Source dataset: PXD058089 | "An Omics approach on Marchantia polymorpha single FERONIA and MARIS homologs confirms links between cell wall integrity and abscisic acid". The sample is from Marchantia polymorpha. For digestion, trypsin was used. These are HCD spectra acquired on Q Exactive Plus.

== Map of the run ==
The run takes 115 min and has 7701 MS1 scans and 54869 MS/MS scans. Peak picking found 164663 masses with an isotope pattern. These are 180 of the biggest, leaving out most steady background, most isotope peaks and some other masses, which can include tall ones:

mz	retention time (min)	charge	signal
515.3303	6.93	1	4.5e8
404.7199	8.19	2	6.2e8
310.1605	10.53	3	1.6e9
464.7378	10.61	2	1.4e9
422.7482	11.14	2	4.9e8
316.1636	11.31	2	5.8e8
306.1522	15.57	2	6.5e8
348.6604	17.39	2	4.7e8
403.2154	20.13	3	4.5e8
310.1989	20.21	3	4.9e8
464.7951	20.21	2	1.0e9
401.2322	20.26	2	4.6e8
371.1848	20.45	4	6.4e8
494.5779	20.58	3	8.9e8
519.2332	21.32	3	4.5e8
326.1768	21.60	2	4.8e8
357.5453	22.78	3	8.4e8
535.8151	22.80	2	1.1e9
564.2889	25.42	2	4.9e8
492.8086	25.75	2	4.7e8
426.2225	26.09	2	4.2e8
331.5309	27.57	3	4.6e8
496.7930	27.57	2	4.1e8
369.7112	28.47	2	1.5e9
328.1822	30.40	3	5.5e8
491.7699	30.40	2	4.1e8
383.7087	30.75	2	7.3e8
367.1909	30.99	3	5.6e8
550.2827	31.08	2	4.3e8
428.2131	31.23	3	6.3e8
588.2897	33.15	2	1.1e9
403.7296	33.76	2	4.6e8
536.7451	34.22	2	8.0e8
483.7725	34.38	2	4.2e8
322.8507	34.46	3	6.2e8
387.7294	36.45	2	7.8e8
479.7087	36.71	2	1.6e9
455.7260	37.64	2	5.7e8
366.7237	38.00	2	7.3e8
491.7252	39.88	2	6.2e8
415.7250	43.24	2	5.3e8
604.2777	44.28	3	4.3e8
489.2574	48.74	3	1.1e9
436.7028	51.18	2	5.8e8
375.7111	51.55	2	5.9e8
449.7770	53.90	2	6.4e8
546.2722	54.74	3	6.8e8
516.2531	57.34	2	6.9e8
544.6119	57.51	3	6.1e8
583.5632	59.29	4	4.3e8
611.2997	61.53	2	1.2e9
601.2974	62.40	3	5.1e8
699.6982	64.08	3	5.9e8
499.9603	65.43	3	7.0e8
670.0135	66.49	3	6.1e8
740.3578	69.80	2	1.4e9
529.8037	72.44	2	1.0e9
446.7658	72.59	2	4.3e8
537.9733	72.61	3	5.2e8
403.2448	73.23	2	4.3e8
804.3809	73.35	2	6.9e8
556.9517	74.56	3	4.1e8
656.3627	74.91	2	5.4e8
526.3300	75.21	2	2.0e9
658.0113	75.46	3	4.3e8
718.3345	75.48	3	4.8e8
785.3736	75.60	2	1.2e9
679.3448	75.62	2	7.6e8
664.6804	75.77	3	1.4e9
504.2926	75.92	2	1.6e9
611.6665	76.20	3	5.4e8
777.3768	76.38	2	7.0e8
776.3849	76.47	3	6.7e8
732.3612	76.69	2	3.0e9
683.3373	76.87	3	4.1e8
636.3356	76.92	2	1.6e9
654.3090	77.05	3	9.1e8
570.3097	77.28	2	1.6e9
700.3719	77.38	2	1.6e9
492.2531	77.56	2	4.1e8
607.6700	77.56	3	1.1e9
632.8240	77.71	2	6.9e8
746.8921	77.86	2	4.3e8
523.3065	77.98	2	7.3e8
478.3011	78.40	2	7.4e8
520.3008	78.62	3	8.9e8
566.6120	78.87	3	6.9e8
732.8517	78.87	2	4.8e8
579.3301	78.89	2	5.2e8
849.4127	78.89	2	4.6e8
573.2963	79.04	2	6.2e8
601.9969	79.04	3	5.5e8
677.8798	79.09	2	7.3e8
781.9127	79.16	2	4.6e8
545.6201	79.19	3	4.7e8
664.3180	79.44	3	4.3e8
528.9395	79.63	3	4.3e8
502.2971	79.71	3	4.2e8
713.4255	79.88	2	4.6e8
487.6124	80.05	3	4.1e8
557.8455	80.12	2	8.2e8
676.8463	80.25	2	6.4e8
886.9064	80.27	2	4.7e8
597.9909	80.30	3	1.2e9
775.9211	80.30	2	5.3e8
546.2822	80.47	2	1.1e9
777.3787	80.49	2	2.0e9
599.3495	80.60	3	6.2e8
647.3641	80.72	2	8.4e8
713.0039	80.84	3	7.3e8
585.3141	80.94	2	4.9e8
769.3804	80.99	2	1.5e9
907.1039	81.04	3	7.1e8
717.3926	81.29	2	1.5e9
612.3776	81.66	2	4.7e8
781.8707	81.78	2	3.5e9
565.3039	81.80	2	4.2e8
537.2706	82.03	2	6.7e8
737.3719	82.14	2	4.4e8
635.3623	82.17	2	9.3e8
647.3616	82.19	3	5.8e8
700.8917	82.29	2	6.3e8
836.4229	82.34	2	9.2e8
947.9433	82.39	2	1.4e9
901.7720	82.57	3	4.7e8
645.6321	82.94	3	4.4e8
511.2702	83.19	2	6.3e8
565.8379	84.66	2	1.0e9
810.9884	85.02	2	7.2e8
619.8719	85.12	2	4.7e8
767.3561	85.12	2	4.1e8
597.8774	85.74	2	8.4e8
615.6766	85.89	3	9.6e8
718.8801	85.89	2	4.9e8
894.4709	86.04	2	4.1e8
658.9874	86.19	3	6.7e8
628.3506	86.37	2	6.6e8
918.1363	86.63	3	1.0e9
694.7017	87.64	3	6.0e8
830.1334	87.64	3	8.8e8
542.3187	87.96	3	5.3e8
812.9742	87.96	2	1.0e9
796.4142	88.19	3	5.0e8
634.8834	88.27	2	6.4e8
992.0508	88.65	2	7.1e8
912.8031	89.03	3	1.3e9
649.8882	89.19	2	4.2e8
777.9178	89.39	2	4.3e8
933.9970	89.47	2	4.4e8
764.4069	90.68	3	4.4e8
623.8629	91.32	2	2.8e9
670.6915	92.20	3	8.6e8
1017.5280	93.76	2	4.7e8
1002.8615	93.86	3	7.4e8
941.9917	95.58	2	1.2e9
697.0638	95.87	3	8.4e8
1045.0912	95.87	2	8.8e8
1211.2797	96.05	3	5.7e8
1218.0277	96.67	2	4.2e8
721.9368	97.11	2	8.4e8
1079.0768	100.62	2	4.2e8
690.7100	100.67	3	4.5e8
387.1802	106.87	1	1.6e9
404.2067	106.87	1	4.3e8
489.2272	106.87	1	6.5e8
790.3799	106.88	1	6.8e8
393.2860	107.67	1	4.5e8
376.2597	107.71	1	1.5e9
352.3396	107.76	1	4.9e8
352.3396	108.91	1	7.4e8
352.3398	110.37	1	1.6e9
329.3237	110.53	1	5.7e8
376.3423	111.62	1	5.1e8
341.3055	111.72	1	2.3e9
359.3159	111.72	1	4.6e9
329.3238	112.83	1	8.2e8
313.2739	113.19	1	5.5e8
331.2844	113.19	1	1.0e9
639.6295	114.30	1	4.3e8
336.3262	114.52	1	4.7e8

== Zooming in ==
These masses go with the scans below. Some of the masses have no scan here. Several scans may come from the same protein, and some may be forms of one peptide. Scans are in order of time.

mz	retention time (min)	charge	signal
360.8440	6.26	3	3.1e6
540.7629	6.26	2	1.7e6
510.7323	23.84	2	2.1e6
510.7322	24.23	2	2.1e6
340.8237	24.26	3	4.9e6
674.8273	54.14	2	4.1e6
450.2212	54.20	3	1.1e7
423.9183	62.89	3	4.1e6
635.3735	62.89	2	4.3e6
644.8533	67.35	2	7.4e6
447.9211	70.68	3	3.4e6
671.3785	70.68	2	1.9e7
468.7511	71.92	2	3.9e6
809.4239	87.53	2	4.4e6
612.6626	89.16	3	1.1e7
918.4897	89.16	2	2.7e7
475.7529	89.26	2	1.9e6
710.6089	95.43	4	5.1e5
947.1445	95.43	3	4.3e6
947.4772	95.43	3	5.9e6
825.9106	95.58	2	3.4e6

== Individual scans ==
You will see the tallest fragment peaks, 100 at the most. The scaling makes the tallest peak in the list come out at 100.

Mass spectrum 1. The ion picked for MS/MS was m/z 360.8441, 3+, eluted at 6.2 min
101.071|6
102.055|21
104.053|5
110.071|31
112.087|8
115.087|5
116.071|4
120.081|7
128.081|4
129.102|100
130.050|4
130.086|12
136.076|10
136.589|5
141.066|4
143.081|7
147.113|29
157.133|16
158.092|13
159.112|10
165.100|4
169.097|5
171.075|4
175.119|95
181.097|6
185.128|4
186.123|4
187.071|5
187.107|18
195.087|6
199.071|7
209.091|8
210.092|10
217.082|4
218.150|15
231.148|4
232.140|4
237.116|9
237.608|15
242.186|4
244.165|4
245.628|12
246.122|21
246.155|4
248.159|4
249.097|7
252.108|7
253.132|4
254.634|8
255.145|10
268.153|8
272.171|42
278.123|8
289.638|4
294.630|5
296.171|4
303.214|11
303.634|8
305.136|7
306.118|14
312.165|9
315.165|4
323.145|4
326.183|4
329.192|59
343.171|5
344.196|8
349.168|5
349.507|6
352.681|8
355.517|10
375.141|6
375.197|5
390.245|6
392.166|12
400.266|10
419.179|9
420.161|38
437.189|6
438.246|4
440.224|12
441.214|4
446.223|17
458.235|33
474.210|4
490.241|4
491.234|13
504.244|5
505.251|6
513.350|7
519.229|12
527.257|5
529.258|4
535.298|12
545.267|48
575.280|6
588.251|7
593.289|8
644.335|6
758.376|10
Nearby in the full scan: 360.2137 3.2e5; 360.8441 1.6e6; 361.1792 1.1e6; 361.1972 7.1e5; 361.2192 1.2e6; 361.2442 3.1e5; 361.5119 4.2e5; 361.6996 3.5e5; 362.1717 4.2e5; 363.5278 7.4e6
Proposed peptide: QGHNVSEGPR
Reliability: 99%
Source protein: ribose-phosphate diphosphokinase (Mp_5g02770, A0AAF6BEB0)
Ions assigned:
- 101.071: a1
- 102.055: E immonium
- 110.071: H immonium
- 112.087: R-NH3 immonium
- 136.589: y2++
- 158.092: a2
- 159.112: internal-VS-CO
- 165.100: y3++
- 169.097: internal-VS-H2O
- 175.119: y1
- 187.071: internal-EG
- 187.107: internal-VS
- 195.087: internal-GH
- 199.071: internal-SE-H2O
- 210.092: b4-H2O++
- 217.082: internal-SE
- 252.108: internal-HN
- 255.145: y2-NH3
- 272.171: y2
- 303.634: b6-NH3++
- 305.136: b3-H2O
- 306.118: b3-NH3
- 312.165: y3-NH3
- 323.145: b3
- 329.192: y3
- 419.179: b4-H2O
- 420.161: b4-NH3
- 437.189: b4
- 440.224: y4-H2O
- 458.235: y4
- 519.229: b5-NH3
- 527.257: y5-H2O
- 545.267: y5
- 644.335: y6
- 758.376: y7

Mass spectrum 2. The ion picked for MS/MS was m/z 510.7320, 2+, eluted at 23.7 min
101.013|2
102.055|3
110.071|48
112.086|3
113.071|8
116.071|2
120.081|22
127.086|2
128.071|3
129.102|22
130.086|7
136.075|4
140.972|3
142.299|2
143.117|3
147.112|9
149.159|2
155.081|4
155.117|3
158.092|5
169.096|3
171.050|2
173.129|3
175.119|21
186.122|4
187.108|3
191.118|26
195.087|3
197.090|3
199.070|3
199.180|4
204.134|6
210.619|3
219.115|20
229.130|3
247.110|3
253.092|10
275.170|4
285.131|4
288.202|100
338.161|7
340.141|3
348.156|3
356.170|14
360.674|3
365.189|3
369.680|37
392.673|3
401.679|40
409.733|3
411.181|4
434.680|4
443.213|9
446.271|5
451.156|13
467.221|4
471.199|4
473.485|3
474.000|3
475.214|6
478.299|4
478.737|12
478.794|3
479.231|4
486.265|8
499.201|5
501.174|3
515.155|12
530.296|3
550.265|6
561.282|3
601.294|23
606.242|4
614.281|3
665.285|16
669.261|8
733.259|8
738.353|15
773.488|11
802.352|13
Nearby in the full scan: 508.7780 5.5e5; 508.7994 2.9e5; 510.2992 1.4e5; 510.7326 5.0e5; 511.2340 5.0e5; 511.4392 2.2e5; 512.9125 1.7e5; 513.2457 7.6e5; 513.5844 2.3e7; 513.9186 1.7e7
Proposed peptide: AFHDM(+15.99)DLR
Reliability: 99%
Source protein: ribose-phosphate diphosphokinase (Mp_5g02770, A0AAF6BEB0)
Ions assigned:
- 110.071: H immonium
- 112.086: R-NH3 immonium
- 120.081: F immonium
- 158.092: y1-NH3
- 175.119: y1
- 191.118: a2
- 219.115: b2
- 253.092: internal-HD
- 288.202: y2
- 338.161: b3-H2O
- 356.170: b3
- 369.680: y6-CH4SO++
- 392.673: y6-H2O++
- 401.679: y6++
- 443.213: y7-CH4SO++
- 471.199: b4
- 475.214: y7++
- 486.265: y4-CH4SO
- 515.155: internal-HDM(+15.99)D
- 550.265: y4
- 601.294: y5-CH4SO
- 665.285: y5
- 669.261: b6-CH4SO
- 733.259: b6
- 738.353: y6-CH4SO
- 802.352: y6

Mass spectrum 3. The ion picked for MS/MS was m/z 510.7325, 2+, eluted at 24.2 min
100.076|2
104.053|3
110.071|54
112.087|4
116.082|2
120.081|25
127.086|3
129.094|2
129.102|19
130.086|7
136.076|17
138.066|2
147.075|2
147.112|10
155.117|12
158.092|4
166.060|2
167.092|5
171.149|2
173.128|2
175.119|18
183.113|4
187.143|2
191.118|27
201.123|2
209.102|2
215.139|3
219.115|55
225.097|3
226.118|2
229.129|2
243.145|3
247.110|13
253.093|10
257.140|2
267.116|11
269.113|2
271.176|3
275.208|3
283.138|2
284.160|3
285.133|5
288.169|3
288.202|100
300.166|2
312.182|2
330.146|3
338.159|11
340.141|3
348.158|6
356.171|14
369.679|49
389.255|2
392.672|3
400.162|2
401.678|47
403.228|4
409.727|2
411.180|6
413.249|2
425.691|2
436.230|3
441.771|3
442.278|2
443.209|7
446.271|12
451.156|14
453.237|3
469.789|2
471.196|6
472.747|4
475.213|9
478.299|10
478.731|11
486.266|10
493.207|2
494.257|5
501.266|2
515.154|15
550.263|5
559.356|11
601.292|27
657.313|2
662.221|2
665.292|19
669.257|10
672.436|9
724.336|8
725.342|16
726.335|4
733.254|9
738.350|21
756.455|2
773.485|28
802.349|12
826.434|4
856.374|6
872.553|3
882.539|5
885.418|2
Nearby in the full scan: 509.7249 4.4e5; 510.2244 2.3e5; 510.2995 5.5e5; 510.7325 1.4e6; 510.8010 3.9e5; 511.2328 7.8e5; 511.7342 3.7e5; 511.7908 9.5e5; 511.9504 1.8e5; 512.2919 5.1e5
The same precursor as scan 2. The peaks in common include that scan's b6, y1, y2, y4, y5, y6, y6++ and y7++.
Proposed peptide: AFHDM(+15.99)DLR
Reliability: 99%
Source protein: ribose-phosphate diphosphokinase (Mp_5g02770, A0AAF6BEB0)
Ions assigned:
- 104.053: M immonium
- 110.071: H immonium
- 112.087: R-NH3 immonium
- 120.081: F immonium
- 158.092: y1-NH3
- 175.119: y1
- 191.118: a2
- 219.115: b2
- 225.097: internal-HD-CO
- 253.093: internal-HD
- 257.140: internal-FH-CO
- 271.176: y2-NH3
- 285.133: internal-FH
- 288.202: y2
- 338.159: b3-H2O
- 356.171: b3
- 369.679: y6-CH4SO++
- 392.672: y6-H2O++
- 400.162: internal-FHD
- 401.678: y6++
- 403.228: y3
- 471.196: b4
- 475.213: y7++
- 478.731: parent-CH4SO++
- 486.266: y4-CH4SO
- 515.154: internal-HDM(+15.99)D
- 550.263: y4
- 601.292: y5-CH4SO
- 665.292: y5
- 669.257: b6-CH4SO
- 733.254: b6
- 738.350: y6-CH4SO
- 802.349: y6
- 885.418: y7-CH4SO

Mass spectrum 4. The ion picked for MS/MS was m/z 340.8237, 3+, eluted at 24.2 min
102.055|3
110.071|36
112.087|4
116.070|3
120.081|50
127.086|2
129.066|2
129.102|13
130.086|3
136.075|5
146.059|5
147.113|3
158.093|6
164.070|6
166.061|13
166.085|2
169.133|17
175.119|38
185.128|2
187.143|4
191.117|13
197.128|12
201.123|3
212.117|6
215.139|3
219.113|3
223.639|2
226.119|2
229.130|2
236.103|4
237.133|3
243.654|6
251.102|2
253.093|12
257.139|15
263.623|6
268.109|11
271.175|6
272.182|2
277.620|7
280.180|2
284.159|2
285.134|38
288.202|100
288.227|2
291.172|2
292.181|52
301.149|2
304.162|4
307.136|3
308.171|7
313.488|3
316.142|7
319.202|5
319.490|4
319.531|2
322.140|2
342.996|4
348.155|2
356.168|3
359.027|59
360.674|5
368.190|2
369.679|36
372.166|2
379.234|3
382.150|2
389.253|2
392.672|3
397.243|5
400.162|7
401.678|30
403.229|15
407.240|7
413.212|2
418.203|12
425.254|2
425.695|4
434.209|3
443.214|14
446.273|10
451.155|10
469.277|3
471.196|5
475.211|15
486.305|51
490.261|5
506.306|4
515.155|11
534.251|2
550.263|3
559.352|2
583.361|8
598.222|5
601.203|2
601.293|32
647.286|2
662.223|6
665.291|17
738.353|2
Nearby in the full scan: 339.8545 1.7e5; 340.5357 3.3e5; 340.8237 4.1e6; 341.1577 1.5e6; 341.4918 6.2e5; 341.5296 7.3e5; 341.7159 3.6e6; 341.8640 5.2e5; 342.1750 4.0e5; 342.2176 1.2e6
Same neutral mass as scan 2, in a different charge state. Shared peaks include scan 2's b3, b4, y1, y2, y4, y5, y6++ and y7++.
Proposed peptide: AFHDM(+15.99)DLR
Reliability: 99%
Source protein: ribose-phosphate diphosphokinase (Mp_5g02770, A0AAF6BEB0)
Ions assigned:
- 110.071: H immonium
- 112.087: R-NH3 immonium
- 120.081: F immonium
- 158.093: y1-NH3
- 175.119: y1
- 191.117: a2
- 219.113: b2
- 236.103: b4++
- 271.175: y2-NH3
- 288.202: y2
- 319.490: parent-CH4SO+++
- 356.168: b3
- 369.679: y6-CH4SO++
- 392.672: y6-H2O++
- 400.162: internal-FHD
- 401.678: y6++
- 403.229: y3
- 443.214: y7-CH4SO++
- 471.196: b4
- 475.211: y7++
- 515.155: internal-HDM(+15.99)D
- 550.263: y4
- 601.293: y5-CH4SO
- 647.286: y5-H2O
- 665.291: y5
- 738.353: y6-CH4SO

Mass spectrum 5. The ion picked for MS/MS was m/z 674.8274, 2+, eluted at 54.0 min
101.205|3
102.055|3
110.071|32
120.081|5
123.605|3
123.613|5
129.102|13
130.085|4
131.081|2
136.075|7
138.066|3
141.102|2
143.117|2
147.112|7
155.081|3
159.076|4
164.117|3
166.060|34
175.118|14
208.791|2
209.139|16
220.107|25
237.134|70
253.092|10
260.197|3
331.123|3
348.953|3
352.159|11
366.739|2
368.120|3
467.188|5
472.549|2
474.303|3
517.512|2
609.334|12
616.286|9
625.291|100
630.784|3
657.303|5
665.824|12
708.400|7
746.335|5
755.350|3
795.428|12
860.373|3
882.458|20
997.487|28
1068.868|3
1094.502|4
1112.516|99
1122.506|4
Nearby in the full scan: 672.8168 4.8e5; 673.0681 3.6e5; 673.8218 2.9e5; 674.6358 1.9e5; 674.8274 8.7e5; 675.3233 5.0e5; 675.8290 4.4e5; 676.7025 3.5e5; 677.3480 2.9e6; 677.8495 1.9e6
Proposed peptide: VHDDSSVSSIFR
Reliability: 99%
Source protein: ribose-phosphate diphosphokinase (Mp_5g02770, A0AAF6BEB0)
Ions assigned:
- 110.071: H immonium
- 120.081: F immonium
- 175.118: y1
- 209.139: a2
- 237.134: b2
- 253.092: internal-HD
- 352.159: b3
- 368.120: internal-HDD
- 467.188: b4
- 609.334: y5
- 616.286: y11-H2O++
- 625.291: y11++
- 665.824: parent-H2O++
- 708.400: y6
- 795.428: y7
- 882.458: y8
- 997.487: y9
- 1094.502: y10-H2O
- 1112.516: y10

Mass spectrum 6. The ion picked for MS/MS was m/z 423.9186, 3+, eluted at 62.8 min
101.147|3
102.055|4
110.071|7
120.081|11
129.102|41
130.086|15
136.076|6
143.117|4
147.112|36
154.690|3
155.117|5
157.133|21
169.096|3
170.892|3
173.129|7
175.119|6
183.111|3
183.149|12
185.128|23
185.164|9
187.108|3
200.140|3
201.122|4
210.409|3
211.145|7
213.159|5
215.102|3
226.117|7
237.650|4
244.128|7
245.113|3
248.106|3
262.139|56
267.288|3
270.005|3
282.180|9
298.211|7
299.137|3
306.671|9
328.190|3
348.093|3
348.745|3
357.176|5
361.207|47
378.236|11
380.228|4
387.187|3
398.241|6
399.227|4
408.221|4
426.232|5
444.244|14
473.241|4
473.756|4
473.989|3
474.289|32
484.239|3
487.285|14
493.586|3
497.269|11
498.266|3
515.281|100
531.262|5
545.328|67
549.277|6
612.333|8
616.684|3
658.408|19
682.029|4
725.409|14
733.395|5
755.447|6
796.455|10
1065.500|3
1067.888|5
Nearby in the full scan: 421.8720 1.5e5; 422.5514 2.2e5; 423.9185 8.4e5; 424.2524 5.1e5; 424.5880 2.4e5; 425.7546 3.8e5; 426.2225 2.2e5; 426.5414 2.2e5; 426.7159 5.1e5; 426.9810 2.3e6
Proposed peptide: KLSDAPLAIVDK
Reliability: 99%
Source protein: ribose-phosphate diphosphokinase (Mp_5g02770, A0AAF6BEB0)
Ions assigned:
- 129.102: y1-H2O
- 130.086: y1-NH3
- 147.112: y1
- 157.133: internal-LA-CO
- 169.096: internal-AP
- 173.129: internal-LS-CO
- 183.111: internal-LS-H2O
- 183.149: internal-PL-CO
- 185.128: internal-LA
- 185.164: internal-IV-CO
- 187.108: internal-VD-CO
- 201.122: internal-LS
- 211.145: internal-PL
- 213.159: internal-IV
- 215.102: internal-VD
- 237.650: y4++
- 244.128: y2-H2O
- 245.113: y2-NH3
- 262.139: y2
- 282.180: internal-APL
- 298.211: internal-LAI
- 306.671: b6++
- 361.207: y3
- 378.236: y7++
- 387.187: internal-LSDA
- 426.232: b4-H2O
- 444.244: b4
- 474.289: y4
- 487.285: a5
- 497.269: b5-H2O
- 515.281: b5
- 545.328: y5
- 612.333: b6
- 658.408: y6
- 796.455: b8

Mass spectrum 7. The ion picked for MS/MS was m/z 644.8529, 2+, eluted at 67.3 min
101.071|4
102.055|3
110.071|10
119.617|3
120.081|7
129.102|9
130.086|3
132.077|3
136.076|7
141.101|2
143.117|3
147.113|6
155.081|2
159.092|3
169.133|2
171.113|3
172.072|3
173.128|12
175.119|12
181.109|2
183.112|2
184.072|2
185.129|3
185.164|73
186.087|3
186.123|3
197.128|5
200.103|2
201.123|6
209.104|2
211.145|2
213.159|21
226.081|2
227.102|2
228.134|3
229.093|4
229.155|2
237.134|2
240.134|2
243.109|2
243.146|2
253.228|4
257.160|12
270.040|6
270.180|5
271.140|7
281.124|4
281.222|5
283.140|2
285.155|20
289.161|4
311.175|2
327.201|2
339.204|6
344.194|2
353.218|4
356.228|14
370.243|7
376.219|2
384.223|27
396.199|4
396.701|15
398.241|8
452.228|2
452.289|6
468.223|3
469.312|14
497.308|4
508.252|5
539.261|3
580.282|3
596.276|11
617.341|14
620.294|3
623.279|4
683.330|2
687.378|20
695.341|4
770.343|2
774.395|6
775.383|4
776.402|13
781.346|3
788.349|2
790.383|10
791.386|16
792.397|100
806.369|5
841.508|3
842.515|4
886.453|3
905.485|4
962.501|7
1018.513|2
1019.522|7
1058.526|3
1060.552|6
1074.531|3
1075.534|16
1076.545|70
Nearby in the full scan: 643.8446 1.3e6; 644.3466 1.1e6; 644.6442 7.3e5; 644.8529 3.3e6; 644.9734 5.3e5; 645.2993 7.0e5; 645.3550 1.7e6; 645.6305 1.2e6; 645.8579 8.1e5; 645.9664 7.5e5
Proposed peptide: not identified

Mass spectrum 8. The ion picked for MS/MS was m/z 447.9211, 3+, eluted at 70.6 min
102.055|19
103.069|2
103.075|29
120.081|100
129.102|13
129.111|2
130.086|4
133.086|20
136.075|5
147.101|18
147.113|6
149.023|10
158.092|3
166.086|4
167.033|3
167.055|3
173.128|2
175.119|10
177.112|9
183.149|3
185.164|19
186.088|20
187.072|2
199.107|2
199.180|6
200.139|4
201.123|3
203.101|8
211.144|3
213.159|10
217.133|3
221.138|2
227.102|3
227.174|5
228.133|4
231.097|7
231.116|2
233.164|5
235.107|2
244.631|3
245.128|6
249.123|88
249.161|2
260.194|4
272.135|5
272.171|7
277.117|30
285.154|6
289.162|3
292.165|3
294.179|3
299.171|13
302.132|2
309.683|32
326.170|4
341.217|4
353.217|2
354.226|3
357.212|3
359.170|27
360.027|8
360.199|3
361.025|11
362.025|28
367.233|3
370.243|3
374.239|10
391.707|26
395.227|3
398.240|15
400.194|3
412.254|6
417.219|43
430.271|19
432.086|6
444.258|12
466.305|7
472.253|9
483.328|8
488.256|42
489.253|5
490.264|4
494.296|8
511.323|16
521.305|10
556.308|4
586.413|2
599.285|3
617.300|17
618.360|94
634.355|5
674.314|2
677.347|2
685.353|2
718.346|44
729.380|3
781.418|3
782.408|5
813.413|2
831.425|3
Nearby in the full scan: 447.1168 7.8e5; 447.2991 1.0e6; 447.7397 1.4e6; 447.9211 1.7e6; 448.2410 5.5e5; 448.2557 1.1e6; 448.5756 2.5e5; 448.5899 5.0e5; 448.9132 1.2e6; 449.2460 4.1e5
Proposed peptide: LVANLITEAGANR
Reliability: 99%
Source protein: ribose-phosphate diphosphokinase (Mp_5g02770, A0AAF6BEB0)
Ions assigned:
- 102.055: E immonium
- 158.092: y1-NH3
- 175.119: y1
- 185.164: a2
- 213.159: b2
- 244.631: y5++
- 272.135: y2-NH3
- 285.154: internal-VAN
- 289.162: y2
- 299.171: internal-ANL
- 302.132: internal-TEA
- 341.217: internal-NLI
- 360.199: y3
- 370.243: a4
- 398.240: b4
- 400.194: y4-NH3
- 412.254: internal-ANLI
- 417.219: y4
- 483.328: a5
- 488.256: y5
- 494.296: b5-NH3
- 511.323: b5
- 599.285: y6-H2O
- 617.300: y6
- 718.346: y7
- 813.413: y8-H2O
- 831.425: y8

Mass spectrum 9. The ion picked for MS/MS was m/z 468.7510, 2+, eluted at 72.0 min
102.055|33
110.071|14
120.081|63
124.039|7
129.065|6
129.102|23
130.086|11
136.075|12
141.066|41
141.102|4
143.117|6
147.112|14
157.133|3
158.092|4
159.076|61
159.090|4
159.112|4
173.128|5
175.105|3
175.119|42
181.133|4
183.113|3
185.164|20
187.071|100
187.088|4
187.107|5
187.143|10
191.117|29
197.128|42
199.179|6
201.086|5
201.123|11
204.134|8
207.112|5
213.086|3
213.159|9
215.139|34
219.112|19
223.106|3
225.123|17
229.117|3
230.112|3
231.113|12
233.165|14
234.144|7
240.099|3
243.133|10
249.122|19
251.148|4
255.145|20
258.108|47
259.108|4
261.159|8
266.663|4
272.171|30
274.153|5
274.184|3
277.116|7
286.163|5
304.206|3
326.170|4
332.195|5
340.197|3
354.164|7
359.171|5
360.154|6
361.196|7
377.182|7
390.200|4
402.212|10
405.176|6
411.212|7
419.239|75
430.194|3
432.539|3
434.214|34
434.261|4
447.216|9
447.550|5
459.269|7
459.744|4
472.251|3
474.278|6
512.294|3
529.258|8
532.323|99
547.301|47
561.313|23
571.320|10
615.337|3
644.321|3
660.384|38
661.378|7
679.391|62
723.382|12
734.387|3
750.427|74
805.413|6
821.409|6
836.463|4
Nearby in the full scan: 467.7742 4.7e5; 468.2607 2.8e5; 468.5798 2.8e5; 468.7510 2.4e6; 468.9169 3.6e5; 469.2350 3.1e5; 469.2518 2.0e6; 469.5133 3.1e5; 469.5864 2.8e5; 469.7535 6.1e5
Proposed peptide: GEAFIFPR
Reliability: 99%
Source protein: Germin-like protein (MARPO_0377s0002, A0A2R6VYV0)
Ions assigned:
- 102.055: E immonium
- 120.081: F immonium
- 158.092: y1-NH3
- 159.076: a2
- 175.119: y1
- 187.071: b2
- 191.117: internal-AF-CO
- 201.086: internal-EA
- 219.112: internal-AF
- 230.112: a3
- 233.165: internal-FI-CO
- 240.099: b3-H2O
- 255.145: y2-NH3
- 258.108: b3
- 261.159: internal-FI
- 266.663: y4++
- 272.171: y2
- 332.195: internal-AFI
- 340.197: y5++
- 377.182: a4
- 402.212: y3-NH3
- 405.176: b4
- 419.239: y3
- 459.744: parent-H2O++
- 532.323: y4
- 679.391: y5
- 750.427: y6

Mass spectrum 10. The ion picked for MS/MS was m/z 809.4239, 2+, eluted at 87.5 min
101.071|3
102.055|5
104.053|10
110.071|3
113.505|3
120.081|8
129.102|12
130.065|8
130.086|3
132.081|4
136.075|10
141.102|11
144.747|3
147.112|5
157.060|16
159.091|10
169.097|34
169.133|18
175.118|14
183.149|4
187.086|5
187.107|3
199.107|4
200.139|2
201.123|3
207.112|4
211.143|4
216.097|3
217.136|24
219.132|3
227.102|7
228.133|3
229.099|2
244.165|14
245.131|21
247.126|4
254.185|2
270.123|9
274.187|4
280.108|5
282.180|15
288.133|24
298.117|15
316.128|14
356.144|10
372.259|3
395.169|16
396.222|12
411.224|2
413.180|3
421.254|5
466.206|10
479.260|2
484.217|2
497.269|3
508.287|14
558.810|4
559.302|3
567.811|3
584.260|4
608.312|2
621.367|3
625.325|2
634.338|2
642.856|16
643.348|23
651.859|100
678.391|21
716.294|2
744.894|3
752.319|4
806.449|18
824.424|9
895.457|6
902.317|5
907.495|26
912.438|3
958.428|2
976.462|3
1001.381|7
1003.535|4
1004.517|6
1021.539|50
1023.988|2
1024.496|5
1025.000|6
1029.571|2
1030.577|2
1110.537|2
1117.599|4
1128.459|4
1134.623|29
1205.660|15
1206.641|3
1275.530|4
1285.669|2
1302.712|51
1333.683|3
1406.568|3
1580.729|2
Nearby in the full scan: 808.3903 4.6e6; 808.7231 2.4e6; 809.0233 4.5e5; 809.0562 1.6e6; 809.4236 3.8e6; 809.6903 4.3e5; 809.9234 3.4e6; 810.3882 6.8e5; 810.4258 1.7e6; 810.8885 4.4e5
Proposed peptide: EWPALNTQGLSFVR
Reliability: 99%
Source protein: Germin-like protein (MARPO_0377s0002, A0A2R6VYV0)
Ions assigned:
- 101.071: Q immonium
- 102.055: a1
- 120.081: F immonium
- 141.102: internal-PA-CO
- 159.091: W immonium
- 169.097: internal-PA
- 175.118: y1
- 200.139: internal-LN-CO
- 201.123: internal-LS
- 216.097: internal-NT
- 228.133: internal-LN
- 274.187: y2
- 282.180: internal-PAL
- 288.133: a2
- 298.117: b2-H2O
- 316.128: b2
- 395.169: b3-H2O
- 396.222: internal-PALN
- 413.180: b3
- 421.254: y3
- 466.206: b4-H2O
- 484.217: b4
- 497.269: internal-PALNT
- 508.287: y4
- 558.810: y10-H2O++
- 559.302: y10-NH3++
- 567.811: y10++
- 621.367: y5
- 625.325: internal-PALNTQ
- 642.856: y12-H2O++
- 643.348: y12-NH3++
- 651.859: y12++
- 678.391: y6
- 744.894: y13++
- 806.449: y7
- 907.495: y8
- 1003.535: y9-H2O
- 1004.517: y9-NH3
- 1021.539: y9
- 1117.599: y10-NH3
- 1134.623: y10
- 1205.660: y11
- 1302.712: y12

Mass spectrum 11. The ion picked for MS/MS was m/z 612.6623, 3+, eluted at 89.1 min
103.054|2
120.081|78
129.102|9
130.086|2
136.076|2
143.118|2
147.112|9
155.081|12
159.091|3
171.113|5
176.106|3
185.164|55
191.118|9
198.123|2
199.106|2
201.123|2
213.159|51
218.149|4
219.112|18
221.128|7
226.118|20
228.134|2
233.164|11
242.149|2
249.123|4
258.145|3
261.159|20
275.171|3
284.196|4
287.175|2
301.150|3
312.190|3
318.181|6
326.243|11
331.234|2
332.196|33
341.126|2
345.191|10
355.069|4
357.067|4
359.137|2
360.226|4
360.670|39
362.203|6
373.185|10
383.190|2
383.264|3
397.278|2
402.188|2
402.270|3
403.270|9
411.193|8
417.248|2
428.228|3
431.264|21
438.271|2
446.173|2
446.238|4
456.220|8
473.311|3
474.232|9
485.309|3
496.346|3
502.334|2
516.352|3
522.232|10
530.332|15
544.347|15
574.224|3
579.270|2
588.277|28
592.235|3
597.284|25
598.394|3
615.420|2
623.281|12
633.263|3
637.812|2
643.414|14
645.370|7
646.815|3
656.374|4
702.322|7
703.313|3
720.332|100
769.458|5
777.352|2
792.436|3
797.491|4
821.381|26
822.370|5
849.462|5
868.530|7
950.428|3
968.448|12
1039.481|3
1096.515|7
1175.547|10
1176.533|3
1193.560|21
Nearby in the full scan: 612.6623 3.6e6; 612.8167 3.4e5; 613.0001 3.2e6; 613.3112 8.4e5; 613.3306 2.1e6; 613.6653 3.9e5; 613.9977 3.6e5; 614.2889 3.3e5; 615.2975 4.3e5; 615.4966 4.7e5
Proposed peptide: IVLFAVPGAFTPTC(+57.02)SQK
Reliability: 99%
Source protein: peptidylprolyl isomerase (AXG93_1406s1220, A0A176W0D8)
Ions assigned:
- 120.081: F immonium
- 129.102: y1-H2O
- 130.086: y1-NH3
- 143.118: internal-AV-CO
- 147.112: y1
- 155.081: internal-PG
- 171.113: internal-AV
- 185.164: a2
- 191.118: internal-FA-CO
- 199.106: internal-TP
- 213.159: b2
- 219.112: internal-FA
- 221.128: internal-FT-CO
- 226.118: internal-PGA
- 233.164: internal-LF-CO
- 249.123: internal-FT
- 258.145: y2-NH3
- 261.159: internal-LF
- 275.171: y2
- 318.181: internal-FAV
- 326.243: b3
- 332.196: internal-LFA
- 341.126: internal-PTC(+57.02)-H2O
- 359.137: internal-PTC(+57.02)
- 360.226: internal-VLF
- 360.670: y6++
- 362.203: y3
- 373.185: internal-PGAF
- 402.188: y7-H2O++
- 411.193: y7++
- 431.264: internal-VLFA
- 446.173: internal-PTC(+57.02)S
- 473.311: b4
- 474.232: internal-PGAFT
- 516.352: a5
- 522.232: y4
- 544.347: b5
- 574.224: internal-PTC(+57.02)SQ
- 588.277: y11-H2O++
- 597.284: y11++
- 615.420: a6
- 623.281: y5
- 637.812: y12-H2O++
- 643.414: b6
- 646.815: y12++
- 702.322: y6-H2O
- 703.313: y6-NH3
- 720.332: y6
- 797.491: b8
- 821.381: y7
- 868.530: b9
- 968.448: y8
- 1039.481: y9
- 1096.515: y10
- 1175.547: y11-H2O
- 1176.533: y11-NH3
- 1193.560: y11

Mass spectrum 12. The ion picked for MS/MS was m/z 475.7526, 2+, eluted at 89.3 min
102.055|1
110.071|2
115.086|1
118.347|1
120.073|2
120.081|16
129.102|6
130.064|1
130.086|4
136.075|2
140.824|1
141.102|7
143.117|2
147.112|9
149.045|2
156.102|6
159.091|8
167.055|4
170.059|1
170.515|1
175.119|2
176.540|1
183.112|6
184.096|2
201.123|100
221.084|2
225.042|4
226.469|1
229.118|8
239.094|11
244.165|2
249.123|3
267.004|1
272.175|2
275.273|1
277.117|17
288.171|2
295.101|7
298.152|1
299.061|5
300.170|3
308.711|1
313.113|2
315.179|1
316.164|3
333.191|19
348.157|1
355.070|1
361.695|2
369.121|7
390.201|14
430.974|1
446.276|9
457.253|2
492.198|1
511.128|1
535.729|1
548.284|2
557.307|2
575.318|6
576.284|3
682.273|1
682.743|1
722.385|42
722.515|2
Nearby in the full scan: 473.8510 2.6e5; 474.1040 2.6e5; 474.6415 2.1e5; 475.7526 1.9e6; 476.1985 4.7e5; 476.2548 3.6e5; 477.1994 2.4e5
Proposed peptide: DIFELWK
Reliability: 99%
Source protein: F-box domain-containing protein (Mp_1g20160, A0AAF6AS62)
Ions assigned:
- 102.055: E immonium
- 120.081: F immonium
- 129.102: y1-H2O
- 130.086: y1-NH3
- 147.112: y1
- 159.091: W immonium
- 201.123: a2
- 229.118: b2
- 249.123: internal-FE-CO
- 272.175: internal-LW-CO
- 277.117: internal-FE
- 300.170: internal-LW
- 315.179: y2-H2O
- 316.164: y2-NH3
- 333.191: y2
- 361.695: y5++
- 390.201: internal-IFE
- 446.276: y3
- 557.307: y4-H2O
- 575.318: y4
- 576.284: internal-FELW
- 722.385: y5

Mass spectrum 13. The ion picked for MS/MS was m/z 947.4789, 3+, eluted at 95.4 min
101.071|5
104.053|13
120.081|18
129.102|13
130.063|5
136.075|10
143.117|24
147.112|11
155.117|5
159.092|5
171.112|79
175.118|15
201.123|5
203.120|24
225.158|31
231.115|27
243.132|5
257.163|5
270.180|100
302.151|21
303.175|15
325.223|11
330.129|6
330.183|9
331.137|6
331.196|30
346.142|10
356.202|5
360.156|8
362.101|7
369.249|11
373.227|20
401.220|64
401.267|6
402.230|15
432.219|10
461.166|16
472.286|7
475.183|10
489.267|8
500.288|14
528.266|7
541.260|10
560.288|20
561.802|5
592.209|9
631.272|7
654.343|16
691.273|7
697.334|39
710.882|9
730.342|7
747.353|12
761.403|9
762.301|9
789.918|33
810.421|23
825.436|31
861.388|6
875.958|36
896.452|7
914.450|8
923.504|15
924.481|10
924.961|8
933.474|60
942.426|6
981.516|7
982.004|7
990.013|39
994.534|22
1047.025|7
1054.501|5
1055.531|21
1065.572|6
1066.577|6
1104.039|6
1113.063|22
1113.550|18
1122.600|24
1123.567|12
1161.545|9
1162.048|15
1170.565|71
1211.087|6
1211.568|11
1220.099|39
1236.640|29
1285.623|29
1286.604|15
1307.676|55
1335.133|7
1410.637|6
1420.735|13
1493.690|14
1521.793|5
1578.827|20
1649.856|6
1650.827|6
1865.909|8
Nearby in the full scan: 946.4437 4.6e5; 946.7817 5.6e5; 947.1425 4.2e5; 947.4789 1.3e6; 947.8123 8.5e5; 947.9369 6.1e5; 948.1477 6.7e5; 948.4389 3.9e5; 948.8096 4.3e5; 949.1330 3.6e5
Proposed peptide: VAVMVDDMIDTAGTIANGAALLHQEGAR selected as M+1
Reliability: 99%
Source protein: ribose-phosphate diphosphokinase (Mp_5g02770, A0AAF6BEB0)
Ions assigned:
- 101.071: Q immonium
- 104.053: M immonium
- 143.117: a2
- 171.112: b2
- 175.118: y1
- 203.120: internal-VM-CO
- 231.115: internal-VM
- 270.180: b3
- 302.151: internal-AVM
- 303.175: y3
- 330.129: internal-VDD
- 330.183: internal-VMV
- 346.142: internal-MVD
- 360.156: internal-DMI
- 362.101: internal-DDM
- 369.249: internal-AALL
- 373.227: a4
- 401.220: b4
- 432.219: y4
- 461.166: internal-MVDD
- 475.183: internal-DDMI
- 489.267: y9-NH3++
- 500.288: b5
- 561.802: y11++
- 654.343: y13++
- 697.334: y6
- 710.882: y14++
- 730.342: b7
- 761.403: y15++
- 789.918: y16++
- 810.421: y7
- 825.436: y17++
- 861.388: b8
- 875.958: y18++
- 923.504: y8
- 924.481: y19-H2O++
- 924.961: y19-NH3++
- 933.474: y19++
- 990.013: y20++
- 994.534: y9
- 1047.025: y21-NH3++
- 1055.531: y21++
- 1065.572: y10
- 1066.577: y10 iso1
- 1104.039: y22-H2O++
- 1113.063: y22++
- 1122.600: y11
- 1161.545: y23-H2O++
- 1162.048: y23-NH3++
- 1170.565: y23++
- 1211.087: y24-H2O++
- 1211.568: y24-NH3++
- 1220.099: y24++
- 1236.640: y12
- 1285.623: y25++
- 1307.676: y13
- 1335.133: y26++
- 1521.793: y15
- 1578.827: y16
- 1649.856: y17

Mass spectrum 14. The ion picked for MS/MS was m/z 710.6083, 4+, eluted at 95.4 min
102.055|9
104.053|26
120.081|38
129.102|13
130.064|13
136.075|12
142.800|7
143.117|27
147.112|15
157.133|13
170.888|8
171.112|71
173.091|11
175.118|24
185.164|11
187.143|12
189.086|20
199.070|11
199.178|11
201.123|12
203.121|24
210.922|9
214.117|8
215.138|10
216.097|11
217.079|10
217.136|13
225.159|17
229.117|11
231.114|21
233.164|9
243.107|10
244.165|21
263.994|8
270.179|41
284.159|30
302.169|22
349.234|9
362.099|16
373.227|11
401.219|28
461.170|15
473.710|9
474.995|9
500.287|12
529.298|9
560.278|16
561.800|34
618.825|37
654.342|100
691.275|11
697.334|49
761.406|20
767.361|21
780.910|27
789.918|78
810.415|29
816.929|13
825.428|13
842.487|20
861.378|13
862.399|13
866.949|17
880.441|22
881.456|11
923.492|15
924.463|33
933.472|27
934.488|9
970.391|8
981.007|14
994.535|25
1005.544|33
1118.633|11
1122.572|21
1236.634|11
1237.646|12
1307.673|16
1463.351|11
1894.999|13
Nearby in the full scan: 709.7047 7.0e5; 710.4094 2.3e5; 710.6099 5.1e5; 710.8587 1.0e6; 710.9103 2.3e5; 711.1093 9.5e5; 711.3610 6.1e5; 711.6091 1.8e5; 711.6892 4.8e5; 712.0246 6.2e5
Proposed peptide: VAVMVDDMIDTAGTIANGAALLHQEGAR
Reliability: 99%
Source protein: ribose-phosphate diphosphokinase (Mp_5g02770, A0AAF6BEB0)
Ions assigned:
- 102.055: E immonium
- 104.053: M immonium
- 143.117: a2
- 171.112: b2
- 173.091: internal-TA
- 175.118: y1
- 187.143: internal-TI-CO
- 189.086: internal-DT-CO
- 199.070: internal-DT-H2O
- 201.123: internal-ID-CO
- 203.121: internal-VM-CO
- 215.138: internal-TI
- 217.079: internal-DT
- 229.117: internal-ID
- 231.114: internal-VM
- 243.107: internal-ANG
- 270.179: b3
- 362.099: internal-DDM
- 373.227: a4
- 401.219: b4
- 461.170: internal-MVDD
- 500.287: b5
- 560.278: y5
- 561.800: y11++
- 618.825: y12++
- 654.342: y13++
- 697.334: y6
- 761.406: y15++
- 780.910: y16-H2O++
- 789.918: y16++
- 810.415: y7
- 816.929: y17-NH3++
- 825.428: y17++
- 861.378: b8
- 866.949: y18-H2O++
- 923.492: y8
- 924.463: y19-H2O++
- 933.472: y19++
- 981.007: y20-H2O++
- 994.535: y9
- 1236.634: y12
- 1237.646: y12 iso1
- 1307.673: y13

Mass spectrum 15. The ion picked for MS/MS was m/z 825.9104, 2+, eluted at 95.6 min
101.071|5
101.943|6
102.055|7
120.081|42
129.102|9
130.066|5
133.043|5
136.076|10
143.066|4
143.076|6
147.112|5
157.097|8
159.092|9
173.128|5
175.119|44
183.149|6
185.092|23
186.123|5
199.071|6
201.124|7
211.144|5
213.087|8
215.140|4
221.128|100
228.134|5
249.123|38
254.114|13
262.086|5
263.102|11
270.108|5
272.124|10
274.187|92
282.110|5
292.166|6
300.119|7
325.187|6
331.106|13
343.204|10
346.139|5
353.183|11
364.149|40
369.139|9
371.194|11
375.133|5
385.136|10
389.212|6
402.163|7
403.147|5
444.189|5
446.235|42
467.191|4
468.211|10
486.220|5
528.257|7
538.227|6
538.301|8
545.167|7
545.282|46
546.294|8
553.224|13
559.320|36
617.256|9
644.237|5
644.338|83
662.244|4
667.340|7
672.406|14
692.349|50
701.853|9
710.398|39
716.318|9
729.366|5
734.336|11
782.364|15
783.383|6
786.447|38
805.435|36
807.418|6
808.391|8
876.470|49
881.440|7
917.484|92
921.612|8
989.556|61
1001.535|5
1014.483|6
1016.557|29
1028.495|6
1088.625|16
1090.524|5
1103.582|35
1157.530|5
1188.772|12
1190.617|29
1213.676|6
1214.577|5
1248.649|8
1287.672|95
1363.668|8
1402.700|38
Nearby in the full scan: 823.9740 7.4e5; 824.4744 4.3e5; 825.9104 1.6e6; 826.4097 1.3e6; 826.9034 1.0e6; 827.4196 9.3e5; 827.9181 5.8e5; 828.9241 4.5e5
Proposed peptide: TFDPSSVMNLIGDVR
Reliability: 99%
Source protein: ribose-phosphate diphosphokinase (Mp_5g02770, A0AAF6BEB0)
Ions assigned:
- 120.081: F immonium
- 157.097: internal-PS-CO
- 175.119: y1
- 185.092: internal-PS
- 213.087: internal-DP
- 221.128: a2
- 228.134: internal-NL
- 249.123: b2
- 254.114: internal-PSS-H2O
- 263.102: internal-FD
- 272.124: internal-PSS
- 274.187: y2
- 282.110: internal-DPS-H2O
- 300.119: internal-DPS
- 346.139: b3-H2O
- 364.149: b3
- 371.194: internal-PSSV
- 389.212: y3
- 446.235: y4
- 559.320: y5
- 617.256: b6-H2O
- 644.338: y12++
- 672.406: y6
- 701.853: y13++
- 716.318: b7-H2O
- 734.336: b7
- 786.447: y7
- 917.484: y8
- 1016.557: y9
- 1103.582: y10
- 1190.617: y11
- 1287.672: y12
- 1402.700: y13

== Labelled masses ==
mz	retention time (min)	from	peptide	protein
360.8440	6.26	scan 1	QGHNVSEGPR	ribose-phosphate diphosphokinase (A0AAF6BEB0)
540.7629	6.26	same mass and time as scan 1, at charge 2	QGHNVSEGPR	ribose-phosphate diphosphokinase (A0AAF6BEB0)
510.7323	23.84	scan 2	AFHDM(+15.99)DLR	ribose-phosphate diphosphokinase (A0AAF6BEB0)
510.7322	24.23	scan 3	AFHDM(+15.99)DLR	ribose-phosphate diphosphokinase (A0AAF6BEB0)
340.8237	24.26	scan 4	AFHDM(+15.99)DLR	ribose-phosphate diphosphokinase (A0AAF6BEB0)
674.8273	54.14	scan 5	VHDDSSVSSIFR	ribose-phosphate diphosphokinase (A0AAF6BEB0)
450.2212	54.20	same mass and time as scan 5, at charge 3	VHDDSSVSSIFR	ribose-phosphate diphosphokinase (A0AAF6BEB0)
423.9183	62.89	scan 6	KLSDAPLAIVDK	ribose-phosphate diphosphokinase (A0AAF6BEB0)
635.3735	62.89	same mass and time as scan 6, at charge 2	KLSDAPLAIVDK	ribose-phosphate diphosphokinase (A0AAF6BEB0)
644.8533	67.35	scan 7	unknown	-
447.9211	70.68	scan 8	LVANLITEAGANR	ribose-phosphate diphosphokinase (A0AAF6BEB0)
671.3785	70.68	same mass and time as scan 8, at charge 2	LVANLITEAGANR	ribose-phosphate diphosphokinase (A0AAF6BEB0)
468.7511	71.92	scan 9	GEAFIFPR	Germin-like protein (A0A2R6VYV0)
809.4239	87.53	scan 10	EWPALNTQGLSFVR	Germin-like protein (A0A2R6VYV0)
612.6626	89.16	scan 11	IVLFAVPGAFTPTC(+57.02)SQK	peptidylprolyl isomerase (A0A176W0D8)
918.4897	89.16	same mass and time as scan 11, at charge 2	IVLFAVPGAFTPTC(+57.02)SQK	peptidylprolyl isomerase (A0A176W0D8)
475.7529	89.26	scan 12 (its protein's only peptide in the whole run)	DIFELWK	F-box domain-containing protein (A0AAF6AS62) (rests on one peptide)
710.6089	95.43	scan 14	VAVMVDDMIDTAGTIANGAALLHQEGAR	ribose-phosphate diphosphokinase (A0AAF6BEB0)
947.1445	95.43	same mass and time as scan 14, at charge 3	VAVMVDDMIDTAGTIANGAALLHQEGAR	ribose-phosphate diphosphokinase (A0AAF6BEB0)
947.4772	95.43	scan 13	VAVMVDDMIDTAGTIANGAALLHQEGAR selected as M+1	ribose-phosphate diphosphokinase (A0AAF6BEB0)
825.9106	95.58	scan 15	TFDPSSVMNLIGDVR	ribose-phosphate diphosphokinase (A0AAF6BEB0)

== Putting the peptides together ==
- Scans 1, 2, 3, 4, 5, 6, 8, 13, 14 and 15: 7 peptides of ribose-phosphate diphosphokinase (Mp_5g02770, A0AAF6BEB0). These scans cover residues 99-106, 222-234, 295-306, 309-318, 320-334, 337-364 and 424-435 of its 435 residues.
- Scans 9 and 10: 2 peptides of Germin-like protein (MARPO_0377s0002, A0A2R6VYV0). These scans cover residues 85-98 and 153-160 of its 224 residues.